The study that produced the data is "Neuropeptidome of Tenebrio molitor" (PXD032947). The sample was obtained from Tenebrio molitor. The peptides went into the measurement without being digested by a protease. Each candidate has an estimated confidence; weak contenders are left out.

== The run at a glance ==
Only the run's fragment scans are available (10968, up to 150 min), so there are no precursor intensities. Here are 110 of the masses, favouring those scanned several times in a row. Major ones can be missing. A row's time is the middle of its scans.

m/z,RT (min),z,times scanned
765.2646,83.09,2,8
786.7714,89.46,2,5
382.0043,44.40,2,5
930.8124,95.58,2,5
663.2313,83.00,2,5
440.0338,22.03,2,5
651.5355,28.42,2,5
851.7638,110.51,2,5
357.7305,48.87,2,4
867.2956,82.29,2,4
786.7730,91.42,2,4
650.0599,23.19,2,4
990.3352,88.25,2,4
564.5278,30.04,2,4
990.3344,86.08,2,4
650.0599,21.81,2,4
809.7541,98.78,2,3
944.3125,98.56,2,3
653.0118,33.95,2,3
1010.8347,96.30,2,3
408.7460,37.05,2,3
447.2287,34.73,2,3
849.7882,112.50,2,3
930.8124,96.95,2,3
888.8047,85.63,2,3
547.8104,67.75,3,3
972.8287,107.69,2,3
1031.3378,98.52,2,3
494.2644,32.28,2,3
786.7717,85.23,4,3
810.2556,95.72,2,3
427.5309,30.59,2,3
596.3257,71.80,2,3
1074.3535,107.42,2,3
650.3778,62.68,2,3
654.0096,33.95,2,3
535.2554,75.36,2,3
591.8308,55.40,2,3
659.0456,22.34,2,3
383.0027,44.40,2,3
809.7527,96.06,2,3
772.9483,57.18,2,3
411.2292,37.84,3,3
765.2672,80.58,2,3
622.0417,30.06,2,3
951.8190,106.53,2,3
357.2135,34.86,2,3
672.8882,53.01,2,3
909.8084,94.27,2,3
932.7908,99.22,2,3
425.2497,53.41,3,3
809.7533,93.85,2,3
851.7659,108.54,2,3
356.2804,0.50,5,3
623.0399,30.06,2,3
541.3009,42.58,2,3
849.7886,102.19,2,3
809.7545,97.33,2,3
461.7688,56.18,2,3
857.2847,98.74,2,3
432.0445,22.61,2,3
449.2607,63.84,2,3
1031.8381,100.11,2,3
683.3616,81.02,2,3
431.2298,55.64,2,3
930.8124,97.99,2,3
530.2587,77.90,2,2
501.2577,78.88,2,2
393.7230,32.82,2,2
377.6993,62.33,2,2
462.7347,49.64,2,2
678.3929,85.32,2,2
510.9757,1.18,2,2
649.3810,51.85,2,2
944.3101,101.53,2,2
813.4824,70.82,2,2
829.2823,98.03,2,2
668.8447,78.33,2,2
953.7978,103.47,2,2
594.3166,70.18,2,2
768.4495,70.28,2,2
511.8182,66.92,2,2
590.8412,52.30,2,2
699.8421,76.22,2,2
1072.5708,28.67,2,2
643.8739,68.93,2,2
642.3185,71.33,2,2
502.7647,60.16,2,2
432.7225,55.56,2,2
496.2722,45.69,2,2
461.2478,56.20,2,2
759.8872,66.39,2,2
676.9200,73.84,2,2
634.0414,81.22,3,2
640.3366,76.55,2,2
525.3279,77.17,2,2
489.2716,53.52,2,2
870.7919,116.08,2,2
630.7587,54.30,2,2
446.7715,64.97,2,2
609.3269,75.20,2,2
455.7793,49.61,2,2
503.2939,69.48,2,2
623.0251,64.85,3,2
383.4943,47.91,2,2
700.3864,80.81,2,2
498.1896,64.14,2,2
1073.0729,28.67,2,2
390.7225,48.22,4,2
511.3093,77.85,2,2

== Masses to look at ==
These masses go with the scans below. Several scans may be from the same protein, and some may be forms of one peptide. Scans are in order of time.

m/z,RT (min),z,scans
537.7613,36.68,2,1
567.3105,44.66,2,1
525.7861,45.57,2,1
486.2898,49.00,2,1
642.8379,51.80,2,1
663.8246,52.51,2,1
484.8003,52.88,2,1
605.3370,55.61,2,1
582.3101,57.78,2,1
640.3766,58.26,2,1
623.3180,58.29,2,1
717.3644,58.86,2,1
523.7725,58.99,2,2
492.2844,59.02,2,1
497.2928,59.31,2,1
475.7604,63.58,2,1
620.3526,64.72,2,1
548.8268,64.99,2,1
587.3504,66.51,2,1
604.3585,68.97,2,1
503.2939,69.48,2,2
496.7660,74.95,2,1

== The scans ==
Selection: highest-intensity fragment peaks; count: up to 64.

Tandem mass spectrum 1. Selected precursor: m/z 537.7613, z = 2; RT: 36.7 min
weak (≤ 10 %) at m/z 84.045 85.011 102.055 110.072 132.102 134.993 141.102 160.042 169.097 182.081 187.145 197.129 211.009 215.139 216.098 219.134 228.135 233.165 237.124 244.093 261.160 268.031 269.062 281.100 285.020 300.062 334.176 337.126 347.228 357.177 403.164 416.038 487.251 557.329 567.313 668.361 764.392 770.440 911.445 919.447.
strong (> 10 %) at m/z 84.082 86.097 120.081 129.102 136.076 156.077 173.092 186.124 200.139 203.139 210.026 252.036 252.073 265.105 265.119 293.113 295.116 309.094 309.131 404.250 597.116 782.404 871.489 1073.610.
First choice: YENTYGKSL
Certainty: 0.99
Marked peaks:
ion	m/z
y1	132.102
y2	219.134
y3	347.228
y4	404.250
y5	567.313
y6	668.361
y7	782.404
y8	911.445
b2	293.113
y7-H2O	764.392
a2	265.119
GK internal	186.124
NT internal	216.098
EN internal	244.093
immonium E-H2O	84.045
immonium K-NH3	84.082
immonium L/I	86.097
immonium E	102.055
immonium Y	136.076

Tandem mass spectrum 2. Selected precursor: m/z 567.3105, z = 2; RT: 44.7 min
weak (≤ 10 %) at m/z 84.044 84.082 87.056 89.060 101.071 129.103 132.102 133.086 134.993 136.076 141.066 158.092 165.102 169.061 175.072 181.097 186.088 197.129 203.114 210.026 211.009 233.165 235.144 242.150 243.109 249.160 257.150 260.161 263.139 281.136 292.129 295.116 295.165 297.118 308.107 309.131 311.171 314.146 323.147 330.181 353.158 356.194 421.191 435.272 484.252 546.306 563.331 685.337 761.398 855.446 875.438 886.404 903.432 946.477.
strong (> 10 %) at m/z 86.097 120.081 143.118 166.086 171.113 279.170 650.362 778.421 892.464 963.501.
First choice: AVANQSQRFL
Certainty: 0.99
Marked peaks:
ion	m/z
y1	132.102
y2	279.170
y3	435.272
y4	563.331
y5	650.362
y6	778.421
y7	892.464
y8	963.501
b2	171.113
b3	242.150
b4	356.194
b5	484.252
b8	855.446
y4-NH3	546.306
y6-NH3	761.398
y7-NH3	875.438
y8-NH3	946.477
a2	143.118
AN-CO internal	158.092
AN internal	186.088
NQ internal	243.109
ANQ internal	314.146
immonium Q-NH3	84.044
immonium L/I	86.097
immonium N	87.056
immonium Q	101.071
immonium F	120.081

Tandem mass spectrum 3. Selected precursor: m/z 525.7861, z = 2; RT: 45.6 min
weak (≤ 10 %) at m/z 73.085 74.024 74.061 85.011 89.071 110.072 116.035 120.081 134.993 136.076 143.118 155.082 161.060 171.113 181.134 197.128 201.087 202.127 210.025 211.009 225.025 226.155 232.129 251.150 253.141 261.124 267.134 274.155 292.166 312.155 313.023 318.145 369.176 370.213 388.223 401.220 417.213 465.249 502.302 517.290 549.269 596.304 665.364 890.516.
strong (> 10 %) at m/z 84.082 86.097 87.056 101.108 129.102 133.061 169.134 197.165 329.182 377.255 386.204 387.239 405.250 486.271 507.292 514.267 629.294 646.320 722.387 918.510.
First choice: KYIPYGPVN
Certainty: 0.99
Marked peaks:
ion	m/z
y1	133.061
y2	232.129
y3	329.182
y4	386.204
y5	549.269
y6	646.320
b2	292.166
b3	405.250
b4	502.302
b5	665.364
b6	722.387
b8	918.510
y1-NH3	116.035
y3-NH3	312.155
y4-NH3	369.176
y6-NH3	629.294
b2-H2O	274.155
b3-H2O	387.239
b3-NH3	388.223
b7-H2O++	401.220
a1	101.108
a3	377.255
a8	890.516
GP internal	155.082
PV-CO internal	169.134
PV internal	197.128
PY internal	261.124
PYG internal	318.145
YGPV internal	417.213
PYGPV internal	514.267
immonium K-NH3	84.082
immonium L/I	86.097
immonium N	87.056
immonium Y	136.076

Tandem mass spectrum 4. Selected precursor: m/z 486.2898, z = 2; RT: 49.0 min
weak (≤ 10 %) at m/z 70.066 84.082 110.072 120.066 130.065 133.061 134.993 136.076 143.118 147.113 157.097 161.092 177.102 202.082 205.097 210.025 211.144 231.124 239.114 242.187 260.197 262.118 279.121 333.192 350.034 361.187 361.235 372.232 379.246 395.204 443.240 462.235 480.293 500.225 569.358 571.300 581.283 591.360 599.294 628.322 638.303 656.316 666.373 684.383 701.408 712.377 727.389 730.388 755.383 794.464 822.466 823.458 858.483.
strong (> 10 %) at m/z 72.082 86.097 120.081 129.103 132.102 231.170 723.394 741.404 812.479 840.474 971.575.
First choice: LKHTGFGVL
Certainty: 0.99
Marked peaks:
ion	m/z
y1	132.102
y2	231.170
y7	730.388
y8	858.483
b2	242.187
b3	379.246
b4	480.293
b6	684.383
b7	741.404
b8	840.474
y7-H2O	712.377
b3-H2O	361.235
b6-H2O	666.373
b7-H2O	723.394
b8-H2O	822.466
a8	812.479
GV-CO internal	129.103
GV internal	157.097
GF-CO internal	177.102
GF internal	205.097
HT internal	239.114
GFG internal	262.118
GFGV internal	361.187
immonium V	72.082
immonium K-NH3	84.082
immonium L/I	86.097
immonium H	110.072
immonium F	120.081

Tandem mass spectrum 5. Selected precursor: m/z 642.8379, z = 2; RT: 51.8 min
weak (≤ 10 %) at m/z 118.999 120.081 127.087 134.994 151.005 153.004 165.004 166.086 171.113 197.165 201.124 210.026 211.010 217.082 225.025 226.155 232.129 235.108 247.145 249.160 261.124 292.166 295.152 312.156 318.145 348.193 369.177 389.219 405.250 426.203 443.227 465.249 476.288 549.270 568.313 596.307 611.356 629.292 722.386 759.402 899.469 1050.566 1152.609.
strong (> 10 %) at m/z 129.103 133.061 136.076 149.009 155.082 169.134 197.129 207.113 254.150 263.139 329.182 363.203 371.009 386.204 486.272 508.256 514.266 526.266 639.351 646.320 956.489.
Against scan 3, the neutral mass is about 234.10 Da heavier. The peaks in common include that scan's y1, y2, y3, y4, y5 and y6. Moved by the same mass: that scan's b2 to 526.266 (b4 here), b3 to 639.351 (b5 here), b5 to 899.469 (b7 here), b6 to 956.489 (b8 here), b8 to 1152.609 (b10 here).
First choice: AYKYIPYGPVN
Certainty: 0.99
Marked peaks:
ion	m/z
y1	133.061
y2	232.129
y3	329.182
y4	386.204
y5	549.270
y6	646.320
y7	759.402
y9	1050.566
b2	235.108
b3	363.203
b4	526.266
b5	639.351
b7	899.469
b8	956.489
b10	1152.609
y3-NH3	312.156
y4-NH3	369.177
y6-NH3	629.292
b4-H2O	508.256
a2	207.113
a5	611.356
GP-CO internal	127.087
GP internal	155.082
PV-CO internal	169.134
PV internal	197.129
GPV internal	254.150
PY internal	261.124
YK internal	292.166
PYG internal	318.145
KYI internal	405.250
PYGPV internal	514.266
YKYI internal	568.313
immonium Y	136.076

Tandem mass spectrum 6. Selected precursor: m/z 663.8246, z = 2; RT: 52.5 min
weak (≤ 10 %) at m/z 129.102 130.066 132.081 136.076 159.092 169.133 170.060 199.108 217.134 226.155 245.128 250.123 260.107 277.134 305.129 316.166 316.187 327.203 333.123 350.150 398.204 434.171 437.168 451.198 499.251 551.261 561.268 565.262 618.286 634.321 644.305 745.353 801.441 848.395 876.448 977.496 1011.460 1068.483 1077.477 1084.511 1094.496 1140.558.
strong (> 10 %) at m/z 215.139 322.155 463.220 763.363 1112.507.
First choice: WYTPKGDYTPV
Certainty: 0.99
Marked peaks:
ion	m/z
y2	215.139
y3	316.187
y8	876.448
y9	977.496
y10	1140.558
b2	350.150
b3	451.198
b7	848.395
b8	1011.460
b9	1112.507
b9-H2O	1094.496
a2	322.155
a9	1084.511
TP internal	199.108
PK internal	226.155
TPK internal	327.203
PKGD internal	398.204
GDYT internal	437.168
PKGDY internal	561.268
immonium Y	136.076
immonium W	159.092

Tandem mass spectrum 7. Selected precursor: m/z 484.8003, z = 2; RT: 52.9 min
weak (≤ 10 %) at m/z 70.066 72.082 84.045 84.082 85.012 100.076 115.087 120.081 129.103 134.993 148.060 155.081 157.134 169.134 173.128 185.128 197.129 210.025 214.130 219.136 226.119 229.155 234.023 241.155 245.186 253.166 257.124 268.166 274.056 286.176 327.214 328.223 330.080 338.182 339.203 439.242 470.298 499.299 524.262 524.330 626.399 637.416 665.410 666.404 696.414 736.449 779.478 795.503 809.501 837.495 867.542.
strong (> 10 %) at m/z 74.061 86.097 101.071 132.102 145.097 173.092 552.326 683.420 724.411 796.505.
First choice: TALGRPQLL
Certainty: 0.99
Marked peaks:
ion	m/z
y1	132.102
y2	245.186
y4	470.298
y5	626.399
y6	683.420
y7	796.505
y8	867.542
b2	173.092
b3	286.176
b5	499.299
b7	724.411
b8	837.495
y7-NH3	779.478
b2-H2O	155.081
b3-H2O	268.166
a1	74.061
a2	145.097
a7	696.414
a8	809.501
AL-CO internal	157.134
AL internal	185.128
GR internal	214.130
PQ internal	226.119
LGR internal	327.214
PQL internal	339.203
GRPQ internal	439.242
immonium P	70.066
immonium Q-NH3	84.045
immonium L/I	86.097
immonium Q	101.071

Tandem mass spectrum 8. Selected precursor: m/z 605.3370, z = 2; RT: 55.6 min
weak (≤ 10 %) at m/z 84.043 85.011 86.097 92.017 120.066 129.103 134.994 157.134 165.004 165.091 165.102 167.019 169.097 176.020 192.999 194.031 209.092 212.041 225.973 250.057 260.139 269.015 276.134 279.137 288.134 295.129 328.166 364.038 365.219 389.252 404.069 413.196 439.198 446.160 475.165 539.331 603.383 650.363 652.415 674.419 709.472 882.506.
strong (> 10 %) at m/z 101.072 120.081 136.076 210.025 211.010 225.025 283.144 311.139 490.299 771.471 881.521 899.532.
First choice: YFQPAITRIT
Certainty: 0.99
Marked peaks:
ion	m/z
y1	120.066
y3	389.252
y4	490.299
y5	603.383
y6	674.419
y7	771.471
y8	899.532
b2	311.139
b3	439.198
y8-H2O	881.521
y8-NH3	882.506
a2	283.144
PA internal	169.097
FQ internal	276.134
PAITR internal	539.331
PAITRI internal	652.415
immonium L/I	86.097
immonium Q	101.072
immonium F	120.081
immonium Y	136.076

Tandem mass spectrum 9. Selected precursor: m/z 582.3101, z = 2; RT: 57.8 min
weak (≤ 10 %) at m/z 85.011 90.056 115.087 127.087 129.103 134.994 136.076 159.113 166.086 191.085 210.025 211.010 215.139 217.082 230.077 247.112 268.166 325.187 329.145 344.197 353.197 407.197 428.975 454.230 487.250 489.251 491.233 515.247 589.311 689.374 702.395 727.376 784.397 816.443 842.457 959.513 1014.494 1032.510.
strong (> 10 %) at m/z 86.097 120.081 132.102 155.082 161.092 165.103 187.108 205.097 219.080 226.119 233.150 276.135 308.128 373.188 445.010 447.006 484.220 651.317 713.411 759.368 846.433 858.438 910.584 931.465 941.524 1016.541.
First choice: FGIDRINDTL
Certainty: 0.99
Marked peaks:
ion	m/z
y1	132.102
y2	233.150
y7	846.433
y8	959.513
y9	1016.541
b2	205.097
b5	589.311
b6	702.395
b7	816.443
b8	931.465
b9	1032.510
y2-H2O	215.139
b9-H2O	1014.494
immonium L/I	86.097
immonium F	120.081

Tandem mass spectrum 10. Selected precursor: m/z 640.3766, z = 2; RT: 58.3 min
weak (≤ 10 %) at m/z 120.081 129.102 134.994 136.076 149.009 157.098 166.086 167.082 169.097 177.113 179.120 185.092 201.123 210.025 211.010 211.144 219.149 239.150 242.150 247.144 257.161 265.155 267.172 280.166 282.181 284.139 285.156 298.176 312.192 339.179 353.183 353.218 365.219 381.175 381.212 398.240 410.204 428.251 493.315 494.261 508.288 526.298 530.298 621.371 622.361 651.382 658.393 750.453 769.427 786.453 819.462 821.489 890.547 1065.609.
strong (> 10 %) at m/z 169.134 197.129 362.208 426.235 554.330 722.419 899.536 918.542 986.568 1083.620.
First choice: PVPSLQKPAPVF
Certainty: 0.99
Marked peaks:
ion	m/z
y1	166.086
y2	265.155
y3	362.208
y5	530.298
y6	658.393
y7	786.453
y8	899.536
y9	986.568
y10	1083.620
b2	197.129
b4	381.212
b6	622.361
b7	750.453
b9	918.542
y2-H2O	247.144
y7-NH3	769.427
y10-H2O	1065.609
b2-H2O	179.120
a2	169.134
a4	353.218
a9	890.547
PS-CO internal	157.098
PS-H2O internal	167.082
PA internal	169.097
PS internal	185.092
SL internal	201.123
LQ internal	242.150
QK internal	257.161
PSL-H2O internal	280.166
PSL internal	298.176
PAPV internal	365.219
PSLQ internal	426.235
PSLQK internal	554.330
PSLQKP internal	651.382
immonium F	120.081

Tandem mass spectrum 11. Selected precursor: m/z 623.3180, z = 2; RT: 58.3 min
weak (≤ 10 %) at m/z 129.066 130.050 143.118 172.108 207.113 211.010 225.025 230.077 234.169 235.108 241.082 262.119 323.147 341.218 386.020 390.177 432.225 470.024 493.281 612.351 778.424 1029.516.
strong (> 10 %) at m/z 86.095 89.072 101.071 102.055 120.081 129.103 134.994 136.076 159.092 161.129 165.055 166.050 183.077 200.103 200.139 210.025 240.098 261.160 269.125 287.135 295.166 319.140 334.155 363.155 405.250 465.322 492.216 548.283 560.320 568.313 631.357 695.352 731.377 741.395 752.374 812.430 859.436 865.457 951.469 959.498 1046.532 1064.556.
First choice: AQSFAKNFGLY
Certainty: 0.99
Marked peaks:
ion	m/z
y2	295.166
y6	741.395
y7	812.430
y8	959.498
y9	1046.532
b2	200.103
b3	287.135
b9	951.469
b10	1064.556
b2-NH3	183.077
b3-H2O	269.125
a2	172.108
AK internal	200.139
SF-CO internal	207.113
SF internal	235.108
NF internal	262.119
NFG internal	319.140
NFGL internal	432.225
immonium L/I	86.095
immonium Q	101.071
immonium F	120.081
immonium Y	136.076

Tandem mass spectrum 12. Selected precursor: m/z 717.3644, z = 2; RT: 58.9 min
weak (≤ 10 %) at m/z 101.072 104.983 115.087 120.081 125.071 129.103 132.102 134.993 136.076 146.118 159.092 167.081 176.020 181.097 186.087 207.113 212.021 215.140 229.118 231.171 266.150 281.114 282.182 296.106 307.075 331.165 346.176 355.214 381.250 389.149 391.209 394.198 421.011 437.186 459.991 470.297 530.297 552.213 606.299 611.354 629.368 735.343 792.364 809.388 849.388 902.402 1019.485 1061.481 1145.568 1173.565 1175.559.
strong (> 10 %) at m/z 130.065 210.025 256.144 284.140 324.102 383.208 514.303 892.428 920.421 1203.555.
First choice: AYRTNEGQPWVL
Certainty: 0.99
Marked peaks:
ion	m/z
y1	132.102
y2	231.171
y4	514.303
b3	391.209
b5	606.299
b6	735.343
b7	792.364
b8	920.421
b10	1203.555
a2	207.113
a8	892.428
a10	1175.559
GQ internal	186.087
PW-CO internal	256.144
PW internal	284.140
PWV internal	383.208
immonium Q	101.072
immonium Y	136.076
immonium W	159.092

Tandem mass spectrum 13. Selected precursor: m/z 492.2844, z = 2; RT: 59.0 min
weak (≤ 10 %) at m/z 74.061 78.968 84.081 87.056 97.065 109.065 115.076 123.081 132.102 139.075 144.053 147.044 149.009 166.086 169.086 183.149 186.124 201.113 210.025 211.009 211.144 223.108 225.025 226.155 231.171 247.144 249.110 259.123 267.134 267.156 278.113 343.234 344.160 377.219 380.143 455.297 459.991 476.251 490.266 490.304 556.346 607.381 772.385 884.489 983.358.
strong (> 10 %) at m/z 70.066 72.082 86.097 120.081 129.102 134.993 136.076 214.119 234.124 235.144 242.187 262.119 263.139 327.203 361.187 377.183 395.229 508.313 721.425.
First choice: VYNVLKTF
Certainty: 0.99
Marked peaks:
ion	m/z
y1	166.086
y2	267.134
y3	395.229
y4	508.313
y5	607.381
y6	721.425
y7	884.489
b2	263.139
b3	377.183
b4	476.251
y3-H2O	377.219
y4-H2O	490.304
a2	235.144
NV-CO internal	186.124
NV internal	214.119
LK internal	242.187
YN internal	278.113
NVL internal	327.203
LKT internal	343.234
NVLK internal	455.297
YNVL internal	490.266
immonium V	72.082
immonium T	74.061
immonium K-NH3	84.081
immonium L/I	86.097
immonium N	87.056
immonium F	120.081
immonium Y	136.076

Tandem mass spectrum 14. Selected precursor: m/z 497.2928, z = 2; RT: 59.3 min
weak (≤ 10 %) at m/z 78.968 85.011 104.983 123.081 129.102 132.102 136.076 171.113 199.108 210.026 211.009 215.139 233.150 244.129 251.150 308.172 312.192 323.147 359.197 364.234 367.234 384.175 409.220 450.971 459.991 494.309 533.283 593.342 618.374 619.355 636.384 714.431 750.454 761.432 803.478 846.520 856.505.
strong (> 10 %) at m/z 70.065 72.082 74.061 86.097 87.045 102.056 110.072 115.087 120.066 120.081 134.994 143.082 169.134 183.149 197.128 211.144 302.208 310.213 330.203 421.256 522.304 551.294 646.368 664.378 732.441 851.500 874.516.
First choice: AATGLHLPLT
Certainty: 0.99
Marked peaks:
ion	m/z
y1	120.066
y2	233.150
y3	330.203
y7	750.454
y8	851.500
b2	143.082
b3	244.129
b6	551.294
b7	664.378
b8	761.432
b9	874.516
y1-H2O	102.056
y2-H2O	215.139
y3-H2O	312.192
y7-H2O	732.441
b6-H2O	533.283
b7-H2O	646.368
b9-H2O	856.505
a2	115.087
a7	636.384
a9	846.520
GL internal	171.113
LP-CO internal	183.149
LP internal	211.144
LH internal	251.150
GLH internal	308.172
LHL internal	364.234
TGLH internal	409.220
GLHL internal	421.256
immonium P	70.065
immonium T	74.061
immonium L/I	86.097
immonium H	110.072

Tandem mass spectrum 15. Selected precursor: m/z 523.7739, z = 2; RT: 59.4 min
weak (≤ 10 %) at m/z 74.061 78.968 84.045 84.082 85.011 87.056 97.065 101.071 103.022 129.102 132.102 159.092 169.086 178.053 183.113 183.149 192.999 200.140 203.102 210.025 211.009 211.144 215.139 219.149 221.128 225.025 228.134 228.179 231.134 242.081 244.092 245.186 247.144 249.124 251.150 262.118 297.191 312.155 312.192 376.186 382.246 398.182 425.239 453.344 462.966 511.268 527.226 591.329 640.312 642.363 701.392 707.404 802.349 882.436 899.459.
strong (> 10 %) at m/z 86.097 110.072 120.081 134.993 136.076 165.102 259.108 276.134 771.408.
First choice: FQEM[Oxidation]LHIL
Certainty: 0.99
Marked peaks:
ion	m/z
y1	132.102
y2	245.186
y3	382.246
y5	642.363
y6	771.408
y7	899.459
b2	276.134
b6	802.349
y7-NH3	882.436
b2-NH3	259.108
LH internal	251.150
M[Oxidation]LHI internal	511.268
EM[Oxidation]LH internal	527.226
immonium E-H2O	84.045
immonium L/I	86.097
immonium Q	101.071
immonium H	110.072
immonium F	120.081

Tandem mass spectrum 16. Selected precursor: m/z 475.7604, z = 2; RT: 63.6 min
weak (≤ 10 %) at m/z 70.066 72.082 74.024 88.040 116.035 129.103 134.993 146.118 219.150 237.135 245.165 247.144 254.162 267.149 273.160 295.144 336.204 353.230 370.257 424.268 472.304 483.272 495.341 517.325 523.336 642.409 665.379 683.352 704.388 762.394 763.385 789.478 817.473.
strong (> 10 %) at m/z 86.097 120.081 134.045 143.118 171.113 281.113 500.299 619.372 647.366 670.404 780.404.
First choice: GLPRVFFD
Certainty: 0.99
Marked peaks:
ion	m/z
y1	134.045
y2	281.113
y5	683.352
y6	780.404
b2	171.113
b4	424.268
b5	523.336
b6	670.404
b7	817.473
y1-H2O	116.035
y6-H2O	762.394
y6-NH3	763.385
a2	143.118
a5	495.341
a6	642.409
a7	789.478
VF-CO internal	219.150
VF internal	247.144
PR internal	254.162
FF-CO internal	267.149
FF internal	295.144
PRV internal	353.230
PRVF internal	500.299
PRVFF internal	647.366
immonium P	70.066
immonium V	72.082
immonium L/I	86.097
immonium D	88.040
immonium F	120.081

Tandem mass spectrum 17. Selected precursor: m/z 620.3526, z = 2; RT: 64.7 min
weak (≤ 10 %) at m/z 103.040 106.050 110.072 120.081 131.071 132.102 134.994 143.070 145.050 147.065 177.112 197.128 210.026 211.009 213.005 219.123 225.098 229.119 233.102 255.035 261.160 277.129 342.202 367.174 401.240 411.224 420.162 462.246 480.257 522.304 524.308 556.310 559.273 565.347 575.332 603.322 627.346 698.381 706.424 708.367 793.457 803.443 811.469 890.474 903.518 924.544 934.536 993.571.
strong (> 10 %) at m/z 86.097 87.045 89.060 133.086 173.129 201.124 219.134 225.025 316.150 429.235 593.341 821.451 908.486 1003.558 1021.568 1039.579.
First choice: SIDLIAAHSLIS
Certainty: 0.99
Marked peaks:
ion	m/z
y1	106.050
y2	219.134
y5	556.310
y6	627.346
y7	698.381
y8	811.469
y9	924.544
y10	1039.579
b2	201.124
b3	316.150
b4	429.235
b8	821.451
b9	908.486
b10	1021.568
y4-H2O	401.240
y8-H2O	793.457
b5-H2O	524.308
b8-H2O	803.443
b9-H2O	890.474
b10-H2O	1003.558
a2	173.129
a10	993.571
HS internal	225.098
ID internal	229.119
IDL internal	342.202
AAHS internal	367.174
immonium L/I	86.097
immonium H	110.072

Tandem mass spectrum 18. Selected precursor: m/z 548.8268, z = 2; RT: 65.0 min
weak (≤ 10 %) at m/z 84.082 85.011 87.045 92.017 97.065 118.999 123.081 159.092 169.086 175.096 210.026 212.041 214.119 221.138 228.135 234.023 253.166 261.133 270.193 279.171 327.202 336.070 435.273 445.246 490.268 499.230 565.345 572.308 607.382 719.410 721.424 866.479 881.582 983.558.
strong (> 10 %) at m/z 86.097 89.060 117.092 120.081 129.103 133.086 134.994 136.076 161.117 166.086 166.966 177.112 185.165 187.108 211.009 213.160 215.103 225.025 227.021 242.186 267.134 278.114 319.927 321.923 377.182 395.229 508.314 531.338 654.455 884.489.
Compared with scan 13, the neutral mass is about 113.08 Da heavier. The peaks in common include scan 13's y1, y2, y3, y4, y5, y6 and y7. Shifted by that mass: scan 13's b3 to 490.268 (b4 here).
First choice: LVYNVLKTF
Certainty: 0.99
Marked peaks:
ion	m/z
y1	166.086
y2	267.134
y3	395.229
y4	508.314
y5	607.382
y6	721.424
y7	884.489
y8	983.558
b2	213.160
b4	490.268
y7-H2O	866.479
b5-NH3	572.308
a2	185.165
NVL internal	327.202
VYN internal	377.182
immonium K-NH3	84.082
immonium L/I	86.097
immonium F	120.081
immonium Y	136.076

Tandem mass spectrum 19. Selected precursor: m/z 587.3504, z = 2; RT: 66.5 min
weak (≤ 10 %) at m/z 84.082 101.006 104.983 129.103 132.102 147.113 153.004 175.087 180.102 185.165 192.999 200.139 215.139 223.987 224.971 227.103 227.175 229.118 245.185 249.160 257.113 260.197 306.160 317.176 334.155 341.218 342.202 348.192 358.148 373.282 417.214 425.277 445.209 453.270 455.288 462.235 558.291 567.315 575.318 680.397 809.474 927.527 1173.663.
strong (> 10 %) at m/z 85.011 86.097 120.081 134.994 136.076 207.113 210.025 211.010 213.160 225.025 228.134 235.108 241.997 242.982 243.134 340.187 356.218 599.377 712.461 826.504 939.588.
First choice: AYLNIPEIIK
Certainty: 0.99
Marked peaks:
ion	m/z
y1	147.113
y2	260.197
y3	373.282
y5	599.377
y6	712.461
y7	826.504
y8	939.588
b2	235.108
b3	348.192
b4	462.235
b5	575.318
y1-H2O	129.103
y7-NH3	809.474
b4-NH3	445.209
b5-NH3	558.291
a2	207.113
LN-CO internal	200.139
EI-CO internal	215.139
PE internal	227.103
II internal	227.175
LN internal	228.134
EI internal	243.134
IPE internal	340.187
LNI internal	341.218
EII internal	356.218
IPEI internal	453.270
immonium K-NH3	84.082
immonium L/I	86.097
immonium Y	136.076

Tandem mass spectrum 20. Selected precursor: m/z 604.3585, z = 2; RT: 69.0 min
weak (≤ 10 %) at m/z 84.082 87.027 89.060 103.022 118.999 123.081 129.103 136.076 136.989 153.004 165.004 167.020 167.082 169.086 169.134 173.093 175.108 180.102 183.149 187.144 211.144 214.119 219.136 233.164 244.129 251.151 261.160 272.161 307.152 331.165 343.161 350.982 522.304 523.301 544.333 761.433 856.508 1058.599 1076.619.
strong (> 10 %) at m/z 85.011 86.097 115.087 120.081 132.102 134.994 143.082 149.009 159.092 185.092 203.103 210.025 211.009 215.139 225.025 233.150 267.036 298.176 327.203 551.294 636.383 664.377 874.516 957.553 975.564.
Against scan 14, this peptide measures about 214.13 Da heavier. The peaks in common include scan 14's b2, b3, b6, b7, b8 and b9. Moved by the same mass: that scan's y3 to 544.333 (y5 here).
First choice: AATGLHLPLTTL
Certainty: 0.99
Marked peaks:
ion	m/z
y1	132.102
y2	233.150
y5	544.333
b2	143.082
b3	244.129
b6	551.294
b7	664.377
b8	761.433
b9	874.516
b10	975.564
b11	1076.619
y2-H2O	215.139
b9-H2O	856.508
b10-H2O	957.553
b11-H2O	1058.599
a2	115.087
a6	523.301
a7	636.383
AT internal	173.093
TT-CO internal	175.108
LP-CO internal	183.149
TT-H2O internal	185.092
TT internal	203.103
LP internal	211.144
LH internal	251.151
TGL internal	272.161
immonium L/I	86.097

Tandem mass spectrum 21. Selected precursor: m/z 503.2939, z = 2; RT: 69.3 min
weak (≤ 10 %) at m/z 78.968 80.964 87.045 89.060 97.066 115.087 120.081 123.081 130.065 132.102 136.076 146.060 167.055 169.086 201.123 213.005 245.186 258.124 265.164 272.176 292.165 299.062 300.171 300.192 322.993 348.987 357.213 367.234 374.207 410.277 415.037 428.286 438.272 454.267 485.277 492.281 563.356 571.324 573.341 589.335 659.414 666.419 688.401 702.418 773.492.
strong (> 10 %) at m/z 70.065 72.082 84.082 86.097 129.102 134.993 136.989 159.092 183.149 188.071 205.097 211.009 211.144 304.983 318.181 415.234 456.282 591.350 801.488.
First choice: YKSLVPLW
Certainty: 0.99
Marked peaks:
ion	m/z
y1	205.097
y2	318.181
y3	415.234
b2	292.165
b4	492.281
b5	591.350
b6	688.401
b7	801.488
y2-H2O	300.171
b5-H2O	573.341
a5	563.356
a7	773.492
SLV internal	300.192
KSLV internal	428.286
immonium P	70.065
immonium V	72.082
immonium K-NH3	84.082
immonium L/I	86.097
immonium Y	136.076
immonium W	159.092

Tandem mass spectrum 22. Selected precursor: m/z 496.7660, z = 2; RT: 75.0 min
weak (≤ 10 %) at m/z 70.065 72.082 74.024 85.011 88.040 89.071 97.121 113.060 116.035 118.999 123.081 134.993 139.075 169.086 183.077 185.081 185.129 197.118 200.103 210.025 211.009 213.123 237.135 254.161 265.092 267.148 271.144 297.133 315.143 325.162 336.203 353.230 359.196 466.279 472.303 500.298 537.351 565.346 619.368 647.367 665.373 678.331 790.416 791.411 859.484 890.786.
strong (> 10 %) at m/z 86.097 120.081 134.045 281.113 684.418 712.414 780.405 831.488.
Compared with scan 16, this peptide measures about 42.01 Da heavier. Recurring here: that scan's y1, y2 and y6. Moved by the same mass: scan 16's b2 to 213.123, b4 to 466.279, b5 to 565.346, b6 to 712.414, b7 to 859.484.
First choice: [Acetyl]-GLPRVFFD
Certainty: 0.98
Marked peaks:
ion	m/z
y1	134.045
y2	281.113
y6	780.405
b2	213.123
b4	466.279
b5	565.346
b6	712.414
b7	859.484
y1-H2O	116.035
a2	185.129
a5	537.351
a6	684.418
a7	831.488
PR internal	254.161
PRV internal	353.230
PRVF internal	500.298
PRVFF internal	647.367
immonium P	70.065
immonium V	72.082
immonium L/I	86.097
immonium D	88.040
immonium F	120.081

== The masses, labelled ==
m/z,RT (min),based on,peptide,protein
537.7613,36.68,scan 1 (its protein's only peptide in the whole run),YENTYGKSL,DNA-directed RNA polymerase subunit (A0A8J6L3N3) (rests on one peptide)
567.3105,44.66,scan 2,AVANQSQRFL,"Spectrin beta chain, non-erythrocytic 2 (A0A8J6LI77)"
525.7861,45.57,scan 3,KYIPYGPVN,"Proline dehydrogenase 1, mitochondrial (A0A8J6H5N2)"
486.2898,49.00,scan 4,LKHTGFGVL,peptidylprolyl isomerase (A0A8J6HAP7)
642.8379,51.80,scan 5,AYKYIPYGPVN,"Proline dehydrogenase 1, mitochondrial (A0A8J6H5N2)"
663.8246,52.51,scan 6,WYTPKGDYTPV,"Proline dehydrogenase 1, mitochondrial (A0A8J6H5N2)"
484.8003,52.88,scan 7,TALGRPQLL,"Proline dehydrogenase 1, mitochondrial (A0A8J6H5N2)"
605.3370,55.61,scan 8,YFQPAITRIT,"Proline dehydrogenase 1, mitochondrial (A0A8J6H5N2)"
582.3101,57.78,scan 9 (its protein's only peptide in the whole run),FGIDRINDTL,Arginase (A0A8J6HE41) (rests on one peptide)
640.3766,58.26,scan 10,PVPSLQKPAPVF,thioredoxin-dependent peroxiredoxin (A0A8J6LHL4)
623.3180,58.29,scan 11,AQSFAKNFGLY,Aspartate aminotransferase (A0A8J6HDC4)
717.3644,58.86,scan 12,AYRTNEGQPWVL,Aspartate aminotransferase (A0A8J6HDC4)
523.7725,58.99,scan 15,FQEM[Oxidation]LHIL,"Spectrin beta chain, non-erythrocytic 2 (A0A8J6LI77)"
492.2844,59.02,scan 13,VYNVLKTF,Serine/threonine protein phosphatase 2A regulatory subunit (A0A8J6HBI4)
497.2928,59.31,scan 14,AATGLHLPLT,"Short/branched chain specific acyl-CoA dehydrogenase, mitochondrial (A0A8J6HBH8)"
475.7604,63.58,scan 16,GLPRVFFD,peptidylprolyl isomerase (A0A8J6HAP7)
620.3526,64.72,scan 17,SIDLIAAHSLIS,Aminopeptidase (A0A8J6HGV4)
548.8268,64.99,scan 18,LVYNVLKTF,Serine/threonine protein phosphatase 2A regulatory subunit (A0A8J6HBI4)
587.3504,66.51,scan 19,AYLNIPEIIK,Pyruvate carboxylase (A0A8J6HBQ2)
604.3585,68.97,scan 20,AATGLHLPLTTL,"Short/branched chain specific acyl-CoA dehydrogenase, mitochondrial (A0A8J6HBH8)"
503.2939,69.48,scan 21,YKSLVPLW,"Phosphate carrier protein, mitochondrial (A0A8J6LFG9)"
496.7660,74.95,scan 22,[Acetyl]-GLPRVFFD,peptidylprolyl isomerase (A0A8J6HAP7)

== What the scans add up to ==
- Scans 2 and 15: 2 peptides of Spectrin beta chain, non-erythrocytic 2 (GEV33_002989, A0A8J6LI77). These scans cover residues 528-535 and 580-589 of its 1567 residues.
- Scans 3, 5, 6, 7 and 8: 5 peptides of Proline dehydrogenase 1, mitochondrial (GEV33_014417, A0A8J6H5N2). These scans cover residues 1869-1877, 2012-2021, 2178-2188 and 2229-2239 of its 2239 residues.
- Scans 4, 16 and 22: 2 peptides of peptidylprolyl isomerase (GEV33_011488, A0A8J6HAP7). These scans cover residues 2-9 and 90-98 of its 164 residues.
- Scans 11 and 12: 2 peptides of Aspartate aminotransferase (GEV33_010171, A0A8J6HDC4). These scans cover residues 37-48 and 246-256 of its 1537 residues.
- Scans 13 and 18: 2 peptides of Serine/threonine protein phosphatase 2A regulatory subunit (GEV33_011339, A0A8J6HBI4). These scans cover residues 312-320 of its 377 residues.
- Scans 14 and 20: 2 peptides of Short/branched chain specific acyl-CoA dehydrogenase, mitochondrial (GEV33_007021, A0A8J6HBH8). These scans cover residues 37-48 of its 425 residues.